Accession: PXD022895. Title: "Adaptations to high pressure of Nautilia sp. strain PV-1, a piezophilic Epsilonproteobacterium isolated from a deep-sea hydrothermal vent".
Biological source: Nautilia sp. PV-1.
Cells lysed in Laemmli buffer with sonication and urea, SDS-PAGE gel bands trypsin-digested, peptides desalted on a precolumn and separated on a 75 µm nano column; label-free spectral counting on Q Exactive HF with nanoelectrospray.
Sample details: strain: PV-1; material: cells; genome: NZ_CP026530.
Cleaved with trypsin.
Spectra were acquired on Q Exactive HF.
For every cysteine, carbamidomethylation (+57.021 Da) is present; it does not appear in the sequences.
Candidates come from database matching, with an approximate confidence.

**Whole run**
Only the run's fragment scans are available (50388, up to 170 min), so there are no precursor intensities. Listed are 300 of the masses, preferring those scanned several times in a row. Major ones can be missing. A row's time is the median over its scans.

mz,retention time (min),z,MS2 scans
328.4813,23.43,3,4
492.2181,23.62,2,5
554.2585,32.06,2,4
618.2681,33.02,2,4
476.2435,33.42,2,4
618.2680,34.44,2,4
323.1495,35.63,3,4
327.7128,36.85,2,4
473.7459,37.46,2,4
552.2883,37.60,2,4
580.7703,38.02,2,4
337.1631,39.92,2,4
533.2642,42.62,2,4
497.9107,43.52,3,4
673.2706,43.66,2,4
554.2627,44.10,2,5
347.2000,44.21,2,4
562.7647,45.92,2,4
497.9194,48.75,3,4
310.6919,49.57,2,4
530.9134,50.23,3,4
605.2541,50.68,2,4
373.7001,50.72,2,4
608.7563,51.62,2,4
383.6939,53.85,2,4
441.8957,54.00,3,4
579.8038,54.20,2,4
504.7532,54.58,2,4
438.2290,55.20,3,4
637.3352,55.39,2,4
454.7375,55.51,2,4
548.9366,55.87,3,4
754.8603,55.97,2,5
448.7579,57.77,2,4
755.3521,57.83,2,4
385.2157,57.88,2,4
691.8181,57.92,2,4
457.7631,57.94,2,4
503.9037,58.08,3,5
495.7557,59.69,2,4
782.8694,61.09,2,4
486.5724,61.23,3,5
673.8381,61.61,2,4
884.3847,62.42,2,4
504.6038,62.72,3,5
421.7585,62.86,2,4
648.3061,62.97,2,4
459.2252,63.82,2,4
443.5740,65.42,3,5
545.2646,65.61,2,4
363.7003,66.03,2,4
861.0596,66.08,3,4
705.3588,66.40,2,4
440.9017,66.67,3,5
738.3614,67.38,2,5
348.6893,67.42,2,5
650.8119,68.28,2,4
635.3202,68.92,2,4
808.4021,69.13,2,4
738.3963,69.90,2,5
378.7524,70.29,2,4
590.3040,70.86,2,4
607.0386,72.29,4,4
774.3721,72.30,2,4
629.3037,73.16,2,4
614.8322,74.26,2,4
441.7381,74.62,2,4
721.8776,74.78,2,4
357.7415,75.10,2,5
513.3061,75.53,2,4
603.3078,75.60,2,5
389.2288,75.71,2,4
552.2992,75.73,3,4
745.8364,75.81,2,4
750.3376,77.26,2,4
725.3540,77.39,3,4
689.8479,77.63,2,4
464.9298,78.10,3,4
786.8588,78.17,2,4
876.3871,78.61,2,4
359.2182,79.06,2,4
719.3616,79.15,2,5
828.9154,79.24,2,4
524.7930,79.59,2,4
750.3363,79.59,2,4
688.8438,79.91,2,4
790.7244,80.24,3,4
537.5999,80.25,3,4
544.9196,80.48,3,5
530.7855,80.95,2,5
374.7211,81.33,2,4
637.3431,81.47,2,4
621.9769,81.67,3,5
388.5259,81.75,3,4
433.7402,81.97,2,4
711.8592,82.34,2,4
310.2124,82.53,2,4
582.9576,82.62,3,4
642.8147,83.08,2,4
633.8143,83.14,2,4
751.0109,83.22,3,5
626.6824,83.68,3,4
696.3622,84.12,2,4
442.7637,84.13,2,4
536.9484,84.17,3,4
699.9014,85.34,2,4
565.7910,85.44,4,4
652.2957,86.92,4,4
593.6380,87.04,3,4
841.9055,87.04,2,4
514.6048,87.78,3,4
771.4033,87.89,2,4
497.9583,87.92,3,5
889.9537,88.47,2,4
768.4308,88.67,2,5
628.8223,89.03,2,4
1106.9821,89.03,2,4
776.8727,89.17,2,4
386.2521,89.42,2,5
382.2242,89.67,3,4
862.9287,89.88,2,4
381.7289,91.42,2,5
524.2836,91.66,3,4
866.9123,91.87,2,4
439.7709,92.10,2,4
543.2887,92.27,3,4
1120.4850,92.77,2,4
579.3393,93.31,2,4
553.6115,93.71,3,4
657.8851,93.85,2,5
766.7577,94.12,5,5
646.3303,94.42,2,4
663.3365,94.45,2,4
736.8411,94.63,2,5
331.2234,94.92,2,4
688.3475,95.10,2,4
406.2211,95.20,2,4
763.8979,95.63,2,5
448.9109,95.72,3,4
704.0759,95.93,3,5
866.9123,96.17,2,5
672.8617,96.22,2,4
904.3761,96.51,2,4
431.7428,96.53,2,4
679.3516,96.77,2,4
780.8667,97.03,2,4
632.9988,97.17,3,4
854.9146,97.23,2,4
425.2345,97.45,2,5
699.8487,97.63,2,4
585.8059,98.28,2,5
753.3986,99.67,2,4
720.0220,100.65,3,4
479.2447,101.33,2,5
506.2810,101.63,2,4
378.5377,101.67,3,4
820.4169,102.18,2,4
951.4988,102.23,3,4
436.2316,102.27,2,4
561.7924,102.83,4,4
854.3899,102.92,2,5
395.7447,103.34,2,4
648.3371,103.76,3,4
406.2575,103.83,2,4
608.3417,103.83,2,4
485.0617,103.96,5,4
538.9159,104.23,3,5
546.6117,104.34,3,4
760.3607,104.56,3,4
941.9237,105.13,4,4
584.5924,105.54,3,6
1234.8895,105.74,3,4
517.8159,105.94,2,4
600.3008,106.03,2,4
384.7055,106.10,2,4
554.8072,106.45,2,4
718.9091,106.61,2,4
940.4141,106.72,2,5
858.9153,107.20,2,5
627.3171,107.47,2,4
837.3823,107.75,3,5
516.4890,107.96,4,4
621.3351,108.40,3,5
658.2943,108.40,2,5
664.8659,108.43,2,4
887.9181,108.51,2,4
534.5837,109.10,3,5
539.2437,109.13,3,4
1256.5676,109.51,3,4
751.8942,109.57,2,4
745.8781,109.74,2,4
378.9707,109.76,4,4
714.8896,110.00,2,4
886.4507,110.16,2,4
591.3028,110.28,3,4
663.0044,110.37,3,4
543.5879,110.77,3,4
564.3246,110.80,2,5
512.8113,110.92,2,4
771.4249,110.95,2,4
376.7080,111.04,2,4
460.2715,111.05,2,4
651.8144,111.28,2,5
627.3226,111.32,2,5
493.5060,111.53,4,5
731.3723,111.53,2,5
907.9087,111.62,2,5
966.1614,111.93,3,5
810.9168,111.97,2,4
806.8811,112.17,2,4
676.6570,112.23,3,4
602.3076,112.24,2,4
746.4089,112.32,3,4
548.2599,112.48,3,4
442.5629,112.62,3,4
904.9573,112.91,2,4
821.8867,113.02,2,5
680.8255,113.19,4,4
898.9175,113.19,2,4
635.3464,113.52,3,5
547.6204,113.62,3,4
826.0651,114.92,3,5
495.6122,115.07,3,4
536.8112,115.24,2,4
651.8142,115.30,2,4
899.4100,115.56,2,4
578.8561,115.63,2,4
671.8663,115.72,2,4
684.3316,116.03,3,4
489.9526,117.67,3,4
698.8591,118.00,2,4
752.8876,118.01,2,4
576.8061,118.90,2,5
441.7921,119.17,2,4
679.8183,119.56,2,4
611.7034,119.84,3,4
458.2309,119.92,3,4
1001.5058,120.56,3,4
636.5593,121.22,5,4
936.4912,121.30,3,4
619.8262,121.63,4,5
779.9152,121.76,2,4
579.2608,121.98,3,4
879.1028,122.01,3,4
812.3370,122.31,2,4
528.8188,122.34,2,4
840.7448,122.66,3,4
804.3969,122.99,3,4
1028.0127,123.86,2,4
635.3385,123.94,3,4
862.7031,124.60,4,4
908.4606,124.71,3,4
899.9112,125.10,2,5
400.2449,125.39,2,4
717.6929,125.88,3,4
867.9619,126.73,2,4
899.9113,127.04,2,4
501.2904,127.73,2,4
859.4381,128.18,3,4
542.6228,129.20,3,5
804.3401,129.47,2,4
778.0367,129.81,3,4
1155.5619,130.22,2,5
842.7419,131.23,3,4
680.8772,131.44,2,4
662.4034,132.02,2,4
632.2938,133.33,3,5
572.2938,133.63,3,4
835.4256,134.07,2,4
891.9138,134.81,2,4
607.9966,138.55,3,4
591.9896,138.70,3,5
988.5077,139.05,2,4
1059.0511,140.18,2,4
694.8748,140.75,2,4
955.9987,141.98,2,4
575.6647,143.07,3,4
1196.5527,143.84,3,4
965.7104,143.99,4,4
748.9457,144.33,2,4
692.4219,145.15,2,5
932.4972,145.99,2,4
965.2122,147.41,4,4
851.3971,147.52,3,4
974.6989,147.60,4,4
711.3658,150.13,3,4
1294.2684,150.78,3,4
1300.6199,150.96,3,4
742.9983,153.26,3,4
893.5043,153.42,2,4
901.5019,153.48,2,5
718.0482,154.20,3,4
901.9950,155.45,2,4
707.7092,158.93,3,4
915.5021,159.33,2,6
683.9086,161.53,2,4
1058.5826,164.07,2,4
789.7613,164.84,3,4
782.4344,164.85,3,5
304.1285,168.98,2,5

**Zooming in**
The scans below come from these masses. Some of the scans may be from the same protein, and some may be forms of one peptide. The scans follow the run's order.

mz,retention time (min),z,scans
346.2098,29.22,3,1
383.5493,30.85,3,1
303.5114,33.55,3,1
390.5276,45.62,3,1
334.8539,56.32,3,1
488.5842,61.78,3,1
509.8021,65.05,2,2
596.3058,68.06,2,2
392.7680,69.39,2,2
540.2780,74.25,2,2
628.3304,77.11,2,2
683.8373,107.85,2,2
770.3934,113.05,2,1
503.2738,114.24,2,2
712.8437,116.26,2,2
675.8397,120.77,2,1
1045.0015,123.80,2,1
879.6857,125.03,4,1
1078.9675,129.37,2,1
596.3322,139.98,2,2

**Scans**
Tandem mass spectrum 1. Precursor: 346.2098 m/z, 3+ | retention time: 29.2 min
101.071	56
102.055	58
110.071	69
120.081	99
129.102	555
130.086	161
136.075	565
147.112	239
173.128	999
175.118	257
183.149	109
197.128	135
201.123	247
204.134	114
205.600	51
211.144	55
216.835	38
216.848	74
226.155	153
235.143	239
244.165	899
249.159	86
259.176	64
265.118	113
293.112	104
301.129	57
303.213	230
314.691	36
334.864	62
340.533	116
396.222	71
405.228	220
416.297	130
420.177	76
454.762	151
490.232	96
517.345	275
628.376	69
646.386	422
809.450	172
Peptide call: KVYETLKR
Probability: 0.99
Peak assignments: {"imm E": 102.055, "imm Y": 136.075, "y1": 175.118, "b2-NH3": 211.144, "y4++": 259.176, "y2": 303.213, "y5-H2O++": 314.691, "p-NH3+++": 340.533, "y6-H2O++": 396.222, "y6++": 405.228, "y3": 416.297, "y7++": 454.762, "y4": 517.345, "y5-H2O": 628.376, "y5": 646.386, "y6": 809.450}

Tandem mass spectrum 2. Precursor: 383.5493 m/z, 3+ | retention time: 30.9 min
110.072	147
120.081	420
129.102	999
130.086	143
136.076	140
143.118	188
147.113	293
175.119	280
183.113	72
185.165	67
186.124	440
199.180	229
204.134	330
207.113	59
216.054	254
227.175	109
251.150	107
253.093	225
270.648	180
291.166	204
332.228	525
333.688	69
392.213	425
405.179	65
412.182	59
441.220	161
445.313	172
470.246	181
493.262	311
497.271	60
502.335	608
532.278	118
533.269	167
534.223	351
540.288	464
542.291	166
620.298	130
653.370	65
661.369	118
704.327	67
Peptide call: KM(ox)EELGIGKK
Probability: 0.98
Peak assignments: {"y1-H2O": 129.102, "y1-NH3": 130.086, "y1": 147.113, "y3": 332.228, "b3": 405.179, "y4": 445.313, "y5": 502.335, "b4": 534.223, "b6": 704.327}

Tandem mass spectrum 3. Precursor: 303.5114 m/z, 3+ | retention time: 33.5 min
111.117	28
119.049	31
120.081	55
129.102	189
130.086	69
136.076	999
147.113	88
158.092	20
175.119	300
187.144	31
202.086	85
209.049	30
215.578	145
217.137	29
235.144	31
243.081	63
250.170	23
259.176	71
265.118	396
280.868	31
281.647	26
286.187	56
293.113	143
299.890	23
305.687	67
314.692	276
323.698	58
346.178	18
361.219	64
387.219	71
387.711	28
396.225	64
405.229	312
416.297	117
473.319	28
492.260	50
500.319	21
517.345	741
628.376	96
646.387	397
Relative to scan 1, this peptide measures about 128.10 Da lighter. Shared peaks include scan 1's y1, y3, y4, y4++, y5 and y6++.
Peptide call: VYETLKR
Probability: 0.99
Peak assignments: {"imm Y": 136.076, "y1-NH3": 158.092, "y1": 175.119, "a2": 235.144, "y4-H2O++": 250.170, "y4++": 259.176, "YE-CO internal": 265.118, "y2-NH3": 286.187, "YE internal": 293.113, "y5-H2O++": 314.692, "y5++": 323.698, "y6-H2O++": 396.225, "y6++": 405.229, "y3": 416.297, "y4-NH3": 500.319, "y4": 517.345, "y5-H2O": 628.376, "y5": 646.387}

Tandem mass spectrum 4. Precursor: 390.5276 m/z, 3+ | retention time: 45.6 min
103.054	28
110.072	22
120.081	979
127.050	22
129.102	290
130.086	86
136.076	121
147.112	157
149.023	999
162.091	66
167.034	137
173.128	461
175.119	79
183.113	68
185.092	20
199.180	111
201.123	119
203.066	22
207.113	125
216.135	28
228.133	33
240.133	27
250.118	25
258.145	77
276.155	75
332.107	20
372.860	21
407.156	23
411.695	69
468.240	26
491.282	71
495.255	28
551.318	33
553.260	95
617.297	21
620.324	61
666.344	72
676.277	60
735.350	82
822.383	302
Peptide call: FSLSDESKEK
Probability: 0.99
Peak assignments: {"imm F": 120.081, "y1-H2O": 129.102, "y1-NH3": 130.086, "y1": 147.112, "SL-CO internal": 173.128, "SL-H2O internal": 183.113, "SL internal": 201.123, "SD internal": 203.066, "a2": 207.113, "SK internal": 216.135, "y2-H2O": 258.145, "y2": 276.155, "SDE internal": 332.107, "y7++": 411.695, "y8++": 468.240, "y4": 491.282, "y5": 620.324, "y6": 735.350, "y7": 822.383}

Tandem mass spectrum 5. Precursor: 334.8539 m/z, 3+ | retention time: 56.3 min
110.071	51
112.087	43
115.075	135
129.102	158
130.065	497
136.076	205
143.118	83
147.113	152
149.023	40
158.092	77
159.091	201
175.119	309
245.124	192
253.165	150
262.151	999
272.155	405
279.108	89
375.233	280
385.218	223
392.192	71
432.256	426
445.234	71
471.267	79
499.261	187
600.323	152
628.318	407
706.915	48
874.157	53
Peptide call: LRDWGISR
Probability: 0.99
Peak assignments: {"imm R-NH3": 112.087, "y1-NH3": 158.092, "imm W": 159.091, "y1": 175.119, "y2-NH3": 245.124, "b2-NH3": 253.165, "y2": 262.151, "y3": 375.233, "b3": 385.218, "y4": 432.256, "y7++": 445.234, "y5-H2O": 600.323, "b5": 628.318}

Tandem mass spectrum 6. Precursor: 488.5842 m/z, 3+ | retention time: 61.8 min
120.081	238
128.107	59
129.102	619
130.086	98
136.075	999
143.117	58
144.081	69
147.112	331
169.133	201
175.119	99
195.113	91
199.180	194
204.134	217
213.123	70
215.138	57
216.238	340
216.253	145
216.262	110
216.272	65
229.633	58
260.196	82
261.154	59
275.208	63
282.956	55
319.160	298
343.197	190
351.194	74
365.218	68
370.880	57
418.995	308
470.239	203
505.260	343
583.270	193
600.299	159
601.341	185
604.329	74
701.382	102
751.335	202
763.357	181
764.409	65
Peptide call: KDEINYPVSVN(deam)GK
Probability: 0.99
Peak assignments: {"y1-H2O": 129.102, "y1-NH3": 130.086, "imm Y": 136.075, "y1": 147.112, "y2": 204.134, "y3": 319.160, "y7++": 351.194, "y5": 505.260, "b5-NH3": 583.270, "b5": 600.299, "y6": 604.329, "y7": 701.382, "b6": 763.357}

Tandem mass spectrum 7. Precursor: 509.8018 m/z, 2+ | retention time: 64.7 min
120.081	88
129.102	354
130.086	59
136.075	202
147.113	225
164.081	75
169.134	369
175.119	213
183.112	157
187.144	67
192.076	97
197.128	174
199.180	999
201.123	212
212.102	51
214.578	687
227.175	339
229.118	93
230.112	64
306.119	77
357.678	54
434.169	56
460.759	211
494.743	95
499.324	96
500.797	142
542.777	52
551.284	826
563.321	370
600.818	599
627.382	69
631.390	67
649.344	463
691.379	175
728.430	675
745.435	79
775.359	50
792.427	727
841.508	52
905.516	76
Peptide call: LLTQGM(ox)VLK
Probability: 0.99
Peak assignments: {"y1-H2O": 129.102, "y1-NH3": 130.086, "y1": 147.113, "a2": 199.180, "b2": 227.175, "TQGM(ox) internal": 434.169, "y5-CH4SO": 499.324, "p-H2O++": 500.797, "y5": 563.321, "y6-CH4SO": 627.382, "y6": 691.379, "y7-CH4SO": 728.430, "y7": 792.427, "y8-CH4SO": 841.508, "y8": 905.516}

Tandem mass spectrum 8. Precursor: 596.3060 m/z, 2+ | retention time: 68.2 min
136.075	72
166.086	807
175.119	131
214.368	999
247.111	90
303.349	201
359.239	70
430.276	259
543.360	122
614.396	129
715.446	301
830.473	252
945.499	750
Peptide call: VM(ox)DDTAIALAR
Probability: 0.99
Peak assignments: {"y1": 175.119, "b2": 247.111, "y3": 359.239, "y4": 430.276, "y5": 543.360, "y6": 614.396, "y7": 715.446, "y8": 830.473, "y9": 945.499}

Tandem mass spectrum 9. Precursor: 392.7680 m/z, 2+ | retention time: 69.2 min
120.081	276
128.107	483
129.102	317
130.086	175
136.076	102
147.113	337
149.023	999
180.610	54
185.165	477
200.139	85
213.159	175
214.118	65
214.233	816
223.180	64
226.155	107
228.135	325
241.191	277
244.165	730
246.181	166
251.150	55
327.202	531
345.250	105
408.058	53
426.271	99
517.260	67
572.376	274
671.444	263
Peptide call: IVNIVVK
Probability: 0.98
Peak assignments: {"y1-H2O": 129.102, "y1-NH3": 130.086, "y1": 147.113, "a2": 185.165, "b2": 213.159, "y2": 246.181, "b3": 327.202, "y3": 345.250, "VNIV internal": 426.271, "y5": 572.376, "y6": 671.444}

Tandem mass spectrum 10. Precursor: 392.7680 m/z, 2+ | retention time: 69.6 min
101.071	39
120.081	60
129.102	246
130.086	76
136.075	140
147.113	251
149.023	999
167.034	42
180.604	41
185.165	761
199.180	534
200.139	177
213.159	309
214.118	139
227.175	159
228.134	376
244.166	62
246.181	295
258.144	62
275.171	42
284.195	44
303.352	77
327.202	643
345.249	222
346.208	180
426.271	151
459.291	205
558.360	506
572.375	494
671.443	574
Same precursor as scan 9 and at about the same time. The peaks in common include that scan's b2, b3, y1, y2, y3, y5 and y6.
Peptide call: IVNIVVK
Probability: 0.98
Peak assignments: {"y1-H2O": 129.102, "y1-NH3": 130.086, "y1": 147.113, "a2": 185.165, "NI-CO internal": 200.139, "b2": 213.159, "VN internal": 214.118, "NI internal": 228.134, "y2": 246.181, "b3": 327.202, "y3": 345.249, "VNIV internal": 426.271, "y5": 572.375, "y6": 671.443}

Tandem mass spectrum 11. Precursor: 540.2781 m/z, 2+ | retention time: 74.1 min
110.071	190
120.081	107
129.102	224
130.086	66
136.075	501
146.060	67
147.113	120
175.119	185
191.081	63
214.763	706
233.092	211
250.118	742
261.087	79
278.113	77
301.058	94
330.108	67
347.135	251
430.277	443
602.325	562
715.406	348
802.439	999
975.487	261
Peptide call: NYSIGDAIAR
Probability: 0.99
Peak assignments: {"imm Y": 136.075, "y1": 175.119, "a2": 250.118, "b2-NH3": 261.087, "b2": 278.113, "b3-H2O": 347.135, "y4": 430.277, "y6": 602.325, "y7": 715.406, "y8": 802.439}

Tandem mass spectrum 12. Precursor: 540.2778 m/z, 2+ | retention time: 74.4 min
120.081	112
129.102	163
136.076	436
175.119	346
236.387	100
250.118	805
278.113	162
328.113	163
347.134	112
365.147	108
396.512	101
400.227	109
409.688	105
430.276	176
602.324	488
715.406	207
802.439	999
Same precursor as scan 11 and at about the same time. Recurring here: that scan's b2, y1, y4, y6, y7 and y8.
Peptide call: NYSIGDAIAR
Probability: 0.99
Peak assignments: {"imm Y": 136.076, "y1": 175.119, "a2": 250.118, "b2": 278.113, "b3-H2O": 347.134, "b3": 365.147, "y4": 430.276, "y6": 602.324, "y7": 715.406, "y8": 802.439}

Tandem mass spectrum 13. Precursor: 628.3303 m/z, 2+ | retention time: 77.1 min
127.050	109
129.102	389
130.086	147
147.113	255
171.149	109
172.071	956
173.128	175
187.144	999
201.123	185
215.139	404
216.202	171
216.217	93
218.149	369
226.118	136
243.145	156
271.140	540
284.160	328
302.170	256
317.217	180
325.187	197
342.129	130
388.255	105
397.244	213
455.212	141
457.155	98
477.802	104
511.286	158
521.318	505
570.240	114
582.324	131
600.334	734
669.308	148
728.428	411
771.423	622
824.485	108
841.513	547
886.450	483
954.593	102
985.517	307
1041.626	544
Peptide call: GNVVDPDEIVAK
Probability: 0.99
Peak assignments: {"y1-H2O": 129.102, "y1-NH3": 130.086, "y1": 147.113, "b2": 172.071, "y2-NH3": 201.123, "y2": 218.149, "a3": 243.145, "b3": 271.140, "y3": 317.217, "PDE internal": 342.129, "PDEI internal": 455.212, "DPDE internal": 457.155, "y7": 771.423, "y8": 886.450, "y9": 985.517}
Probable co-eluting peptide: TLSIIKPDAVAK, charge 2, m/z 628.38; its peaks: b2 215.139, b3 302.170, y4 388.255, y6 600.334, y7 728.428, y8 841.513, y9 954.593, y10 1041.626

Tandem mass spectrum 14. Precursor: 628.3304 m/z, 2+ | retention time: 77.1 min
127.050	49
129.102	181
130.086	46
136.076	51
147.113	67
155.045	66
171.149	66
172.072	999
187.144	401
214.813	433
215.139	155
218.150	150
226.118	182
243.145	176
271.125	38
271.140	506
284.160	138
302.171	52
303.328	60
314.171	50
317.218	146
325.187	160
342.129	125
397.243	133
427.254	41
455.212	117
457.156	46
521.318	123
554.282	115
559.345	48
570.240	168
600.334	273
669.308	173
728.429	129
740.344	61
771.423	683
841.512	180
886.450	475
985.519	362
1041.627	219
Same precursor as scan 13 and at about the same time. The peaks in common include scan 13's b2, b3, y1, y2, y3, y7, y8 and y9.
Peptide call: GNVVDPDEIVAK
Probability: 0.99
Peak assignments: {"y1-H2O": 129.102, "y1-NH3": 130.086, "y1": 147.113, "b2-NH3": 155.045, "b2": 172.072, "y2": 218.150, "a3": 243.145, "b3": 271.140, "VVD internal": 314.171, "y3": 317.218, "PDE internal": 342.129, "PDEI internal": 455.212, "DPDE internal": 457.156, "PDEIV internal": 554.282, "y5": 559.345, "y7": 771.423, "y8": 886.450, "y9": 985.519}
Probable co-eluting peptide: TLSIIKPDAVAK, charge 2, m/z 628.38; its peaks: b2 215.139, b3 302.171, y6 600.334, y7 728.429, y8 841.512, y10 1041.627

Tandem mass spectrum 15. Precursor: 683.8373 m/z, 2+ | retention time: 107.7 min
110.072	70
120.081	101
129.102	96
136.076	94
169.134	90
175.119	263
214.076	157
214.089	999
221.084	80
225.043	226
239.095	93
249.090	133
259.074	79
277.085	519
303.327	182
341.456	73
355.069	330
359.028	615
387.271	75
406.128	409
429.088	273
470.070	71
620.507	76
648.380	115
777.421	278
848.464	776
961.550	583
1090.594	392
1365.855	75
Peptide call: M(ox)EEIAENFIVR
Probability: 0.99
Peak assignments: {"imm F": 120.081, "y1": 175.119, "a2": 249.090, "b2-H2O": 259.074, "b2": 277.085, "y3": 387.271, "b3": 406.128, "y5": 648.380, "y6": 777.421, "y7": 848.464, "y8": 961.550, "y9": 1090.594}

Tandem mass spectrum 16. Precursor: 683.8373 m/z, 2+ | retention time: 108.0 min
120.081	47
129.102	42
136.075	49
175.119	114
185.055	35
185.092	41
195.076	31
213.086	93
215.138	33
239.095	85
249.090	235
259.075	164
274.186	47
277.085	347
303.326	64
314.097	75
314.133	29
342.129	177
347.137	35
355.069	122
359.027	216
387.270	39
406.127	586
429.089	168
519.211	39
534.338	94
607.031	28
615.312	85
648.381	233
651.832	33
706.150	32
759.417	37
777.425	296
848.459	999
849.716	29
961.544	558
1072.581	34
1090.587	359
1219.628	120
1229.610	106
The same precursor as scan 15 and at about the same time. The peaks in common include scan 15's b3, y1, y3, y5, y6, y7, y8 and y9.
Peptide call: M(ox)EEIAENFIVR
Probability: 0.99
Peak assignments: {"imm F": 120.081, "y1": 175.119, "b2-CH4SO": 213.086, "a2": 249.090, "b2-H2O": 259.075, "y2": 274.186, "b2": 277.085, "b3-CH4SO": 342.129, "y3": 387.270, "b3": 406.127, "b4": 519.211, "y4": 534.338, "y5": 648.381, "p-CH4SO++": 651.832, "y6-H2O": 759.417, "y6": 777.425, "y7": 848.459, "y8": 961.544, "y9-H2O": 1072.581, "y9": 1090.587, "y10": 1219.628}

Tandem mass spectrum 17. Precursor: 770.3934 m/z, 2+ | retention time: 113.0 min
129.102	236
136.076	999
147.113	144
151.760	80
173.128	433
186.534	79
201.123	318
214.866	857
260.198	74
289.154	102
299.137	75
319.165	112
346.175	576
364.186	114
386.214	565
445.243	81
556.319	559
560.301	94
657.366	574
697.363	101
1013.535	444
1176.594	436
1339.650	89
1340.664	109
Peptide call: SLYYNELTGLPNR
Probability: 0.99
Peak assignments: {"imm Y": 136.076, "a2": 173.128, "b2": 201.123, "b3-H2O": 346.175, "b3": 364.186, "y3": 386.214, "y5": 556.319, "y6": 657.366, "y9": 1013.535, "y10": 1176.594, "y11": 1339.650, "y11 13C": 1340.664}

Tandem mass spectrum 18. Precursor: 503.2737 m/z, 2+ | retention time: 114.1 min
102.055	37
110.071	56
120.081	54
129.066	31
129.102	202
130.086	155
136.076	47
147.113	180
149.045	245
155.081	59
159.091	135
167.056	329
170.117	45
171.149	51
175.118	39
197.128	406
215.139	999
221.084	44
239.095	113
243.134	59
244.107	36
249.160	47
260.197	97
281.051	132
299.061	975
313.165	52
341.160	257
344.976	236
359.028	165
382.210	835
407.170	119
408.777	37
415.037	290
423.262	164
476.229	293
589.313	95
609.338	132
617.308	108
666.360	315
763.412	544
Peptide call: ELPGWYIK
Probability: 0.98
Peak assignments: {"a1": 102.055, "y1-H2O": 129.102, "y1-NH3": 130.086, "imm Y": 136.076, "y1": 147.113, "PG internal": 155.081, "imm W": 159.091, "a2": 215.139, "b2": 243.134, "GW internal": 244.107, "y2": 260.197, "PGW internal": 341.160, "y6++": 382.210, "GWY internal": 407.170, "y3": 423.262, "y4": 609.338, "PGWYI internal": 617.308, "y5": 666.360, "y6": 763.412}

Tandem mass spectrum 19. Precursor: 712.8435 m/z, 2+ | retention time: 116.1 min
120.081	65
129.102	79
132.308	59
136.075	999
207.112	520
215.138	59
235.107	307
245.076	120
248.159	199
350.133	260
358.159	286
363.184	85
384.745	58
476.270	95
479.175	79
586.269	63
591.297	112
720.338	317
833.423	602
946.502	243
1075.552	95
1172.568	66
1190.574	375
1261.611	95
Peptide call: YADELLEDIDTK
Probability: 0.99
Peak assignments: {"y1-H2O": 129.102, "imm Y": 136.075, "a2": 207.112, "b2": 235.107, "DE internal": 245.076, "y2": 248.159, "b3": 350.133, "DEL internal": 358.159, "y3": 363.184, "y4": 476.270, "b4": 479.175, "y5": 591.297, "y6": 720.338, "y7": 833.423, "y8": 946.502, "y9": 1075.552, "y10-H2O": 1172.568, "y10": 1190.574, "y11": 1261.611}

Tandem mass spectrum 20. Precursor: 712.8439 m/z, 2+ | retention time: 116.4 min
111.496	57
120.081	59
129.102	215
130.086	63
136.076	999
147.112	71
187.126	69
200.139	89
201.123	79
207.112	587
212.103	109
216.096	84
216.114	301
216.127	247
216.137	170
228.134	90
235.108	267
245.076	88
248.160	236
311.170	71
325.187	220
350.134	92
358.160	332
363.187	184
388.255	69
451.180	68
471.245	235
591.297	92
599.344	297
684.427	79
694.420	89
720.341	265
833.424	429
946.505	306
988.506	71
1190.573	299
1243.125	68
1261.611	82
Same precursor as scan 19 and at about the same time. The peaks in common include that scan's y2, y3, y5, y6, y7, y8, y10 and y11.
Peptide call: YADELLEDIDTK
Probability: 0.99
Peak assignments: {"y1-H2O": 129.102, "y1-NH3": 130.086, "imm Y": 136.076, "y1": 147.112, "a2": 207.112, "b2": 235.108, "DE internal": 245.076, "y2": 248.160, "b3": 350.134, "DEL internal": 358.160, "y3": 363.187, "DELL internal": 471.245, "y5": 591.297, "y6": 720.341, "y7": 833.424, "y8": 946.505, "y10": 1190.573, "y11": 1261.611}

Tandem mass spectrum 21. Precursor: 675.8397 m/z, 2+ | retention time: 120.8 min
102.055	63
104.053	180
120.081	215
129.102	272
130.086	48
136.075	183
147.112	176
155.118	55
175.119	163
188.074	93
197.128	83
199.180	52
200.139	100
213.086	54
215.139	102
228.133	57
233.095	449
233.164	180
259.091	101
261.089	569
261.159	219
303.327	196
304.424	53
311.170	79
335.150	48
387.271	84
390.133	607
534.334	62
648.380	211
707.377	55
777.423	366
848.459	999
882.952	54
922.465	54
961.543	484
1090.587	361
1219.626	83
Against scan 15, this peptide measures about 16.00 Da lighter. The peaks in common include that scan's y1, y3, y5, y6, y7, y8 and y9. Moved by the same mass: scan 15's b2 to 261.089, b3 to 390.133.
Peptide call: MEEIAENFIVR
Probability: 0.99
Peak assignments: {"imm E": 102.055, "imm M": 104.053, "imm F": 120.081, "y1": 175.119, "a2": 233.095, "FI-CO internal": 233.164, "EE internal": 259.091, "b2": 261.089, "FI internal": 261.159, "y3": 387.271, "b3": 390.133, "y4": 534.334, "y5": 648.380, "y6": 777.423, "y7": 848.459, "y8": 961.543, "y9": 1090.587, "y10": 1219.626}

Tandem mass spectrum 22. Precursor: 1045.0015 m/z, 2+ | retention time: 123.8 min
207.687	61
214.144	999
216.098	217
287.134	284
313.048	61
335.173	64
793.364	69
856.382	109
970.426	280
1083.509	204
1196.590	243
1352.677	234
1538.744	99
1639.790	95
Peptide call: SQAYTGEGVLINSGEFTGMK
Probability: 0.99
Peak assignments: {"b2": 216.098, "b3": 287.134, "y3": 335.173, "y8": 856.382, "y9": 970.426, "y10": 1083.509, "y11": 1196.590, "y13": 1352.677, "y15": 1538.744, "y16": 1639.790}

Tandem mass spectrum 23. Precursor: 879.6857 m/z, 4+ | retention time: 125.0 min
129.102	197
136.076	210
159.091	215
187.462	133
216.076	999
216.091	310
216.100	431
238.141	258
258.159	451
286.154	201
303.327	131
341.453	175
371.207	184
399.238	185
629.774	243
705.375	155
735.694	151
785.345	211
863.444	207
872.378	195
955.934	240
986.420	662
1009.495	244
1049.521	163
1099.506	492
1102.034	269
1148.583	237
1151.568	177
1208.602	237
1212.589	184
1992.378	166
Peptide call: WVIKPENGELDKSQAYTGEGVLINSGEFTGM(ox)K picked at isotope +2
Probability: 0.85
Peak assignments: {"y1-H2O": 129.102, "imm Y": 136.076, "imm W": 159.091, "a2": 258.159, "b2": 286.154, "b3": 399.238, "b12++": 705.375, "y7": 785.345, "y8": 872.378, "y9": 986.420, "y10": 1099.506, "b20++": 1102.034, "b21++": 1151.568, "y11": 1212.589}

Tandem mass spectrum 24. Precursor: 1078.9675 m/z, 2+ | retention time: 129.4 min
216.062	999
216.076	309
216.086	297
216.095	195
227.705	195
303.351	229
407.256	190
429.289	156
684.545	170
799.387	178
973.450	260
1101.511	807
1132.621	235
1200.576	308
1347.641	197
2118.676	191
Peptide call: ETDTM(ox)DTFVQSSWYQFR
Probability: 0.90
Peak assignments: {"y5": 799.387, "y7": 973.450, "y8": 1101.511, "y9": 1200.576, "y10": 1347.641}

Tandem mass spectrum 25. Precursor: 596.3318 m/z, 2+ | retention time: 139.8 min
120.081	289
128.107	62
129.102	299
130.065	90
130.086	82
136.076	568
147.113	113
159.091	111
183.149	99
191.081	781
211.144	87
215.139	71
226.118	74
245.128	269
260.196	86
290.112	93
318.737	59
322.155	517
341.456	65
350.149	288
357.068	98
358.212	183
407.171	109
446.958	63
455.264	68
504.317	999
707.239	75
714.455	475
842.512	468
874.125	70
Peptide call: YWGAPLPFIK
Probability: 0.99
Peak assignments: {"imm F": 120.081, "y1-H2O": 129.102, "y1-NH3": 130.086, "imm Y": 136.076, "y1": 147.113, "imm W": 159.091, "PL-CO internal": 183.149, "PL internal": 211.144, "GAP internal": 226.118, "PF internal": 245.128, "y2": 260.196, "a2": 322.155, "b2": 350.149, "LPF internal": 358.212, "b3": 407.171, "PLPF internal": 455.264, "y4": 504.317, "y6": 714.455, "y8": 842.512}

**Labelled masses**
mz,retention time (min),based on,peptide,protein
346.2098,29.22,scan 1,KVYETLKR,leuS
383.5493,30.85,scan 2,KM(ox)EELGIGKK,leuS
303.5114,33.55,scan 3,VYETLKR,leuS
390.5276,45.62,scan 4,FSLSDESKEK,leuS
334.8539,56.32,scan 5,LRDWGISR,leuS
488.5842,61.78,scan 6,KDEINYPVSVN(deam)GK,leuS
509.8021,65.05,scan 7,LLTQGM(ox)VLK,leuS
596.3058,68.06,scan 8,VM(ox)DDTAIALAR,pyrH
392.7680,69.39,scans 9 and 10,IVNIVVK,leuS
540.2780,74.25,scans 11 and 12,NYSIGDAIAR,leuS
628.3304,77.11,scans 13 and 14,GNVVDPDEIVAK,leuS
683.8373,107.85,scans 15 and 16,M(ox)EEIAENFIVR,pyrH
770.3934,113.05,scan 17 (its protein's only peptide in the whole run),SLYYNELTGLPNR,Diguanylate cyclase/phosphodiesterase (B9L6I3) (rests on one peptide)
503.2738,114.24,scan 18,ELPGWYIK,leuS
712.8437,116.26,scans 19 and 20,YADELLEDIDTK,leuS
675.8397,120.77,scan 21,MEEIAENFIVR,pyrH
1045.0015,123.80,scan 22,SQAYTGEGVLINSGEFTGMK,leuS
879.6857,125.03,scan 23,WVIKPENGELDKSQAYTGEGVLINSGEFTGM(ox)K picked at isotope +2,leuS
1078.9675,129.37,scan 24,ETDTM(ox)DTFVQSSWYQFR,leuS
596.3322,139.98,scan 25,YWGAPLPFIK,leuS

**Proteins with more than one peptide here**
- Scans 1, 2, 3, 4, 5, 6, 7, 9, 10, 11, 12, 13, 14, 18, 19, 20, 22, 23, 24 and 25: 16 peptides of Leucine--tRNA ligase (leuS, B9L687, Nautilia profundicola). These scans cover residues 54-63, 186-193, 197-208, 235-244, 368-399, 410-419, 425-432, 435-444, 496-512, 575-583, 593-604, 672-679, 757-769 and 812-818 of its 819 residues.
- Scans 8, 15, 16 and 21: 2 peptides of Uridylate kinase (pyrH, B9L8H4, Nautilia profundicola). These scans cover residues 107-117 and 196-206 of its 239 residues.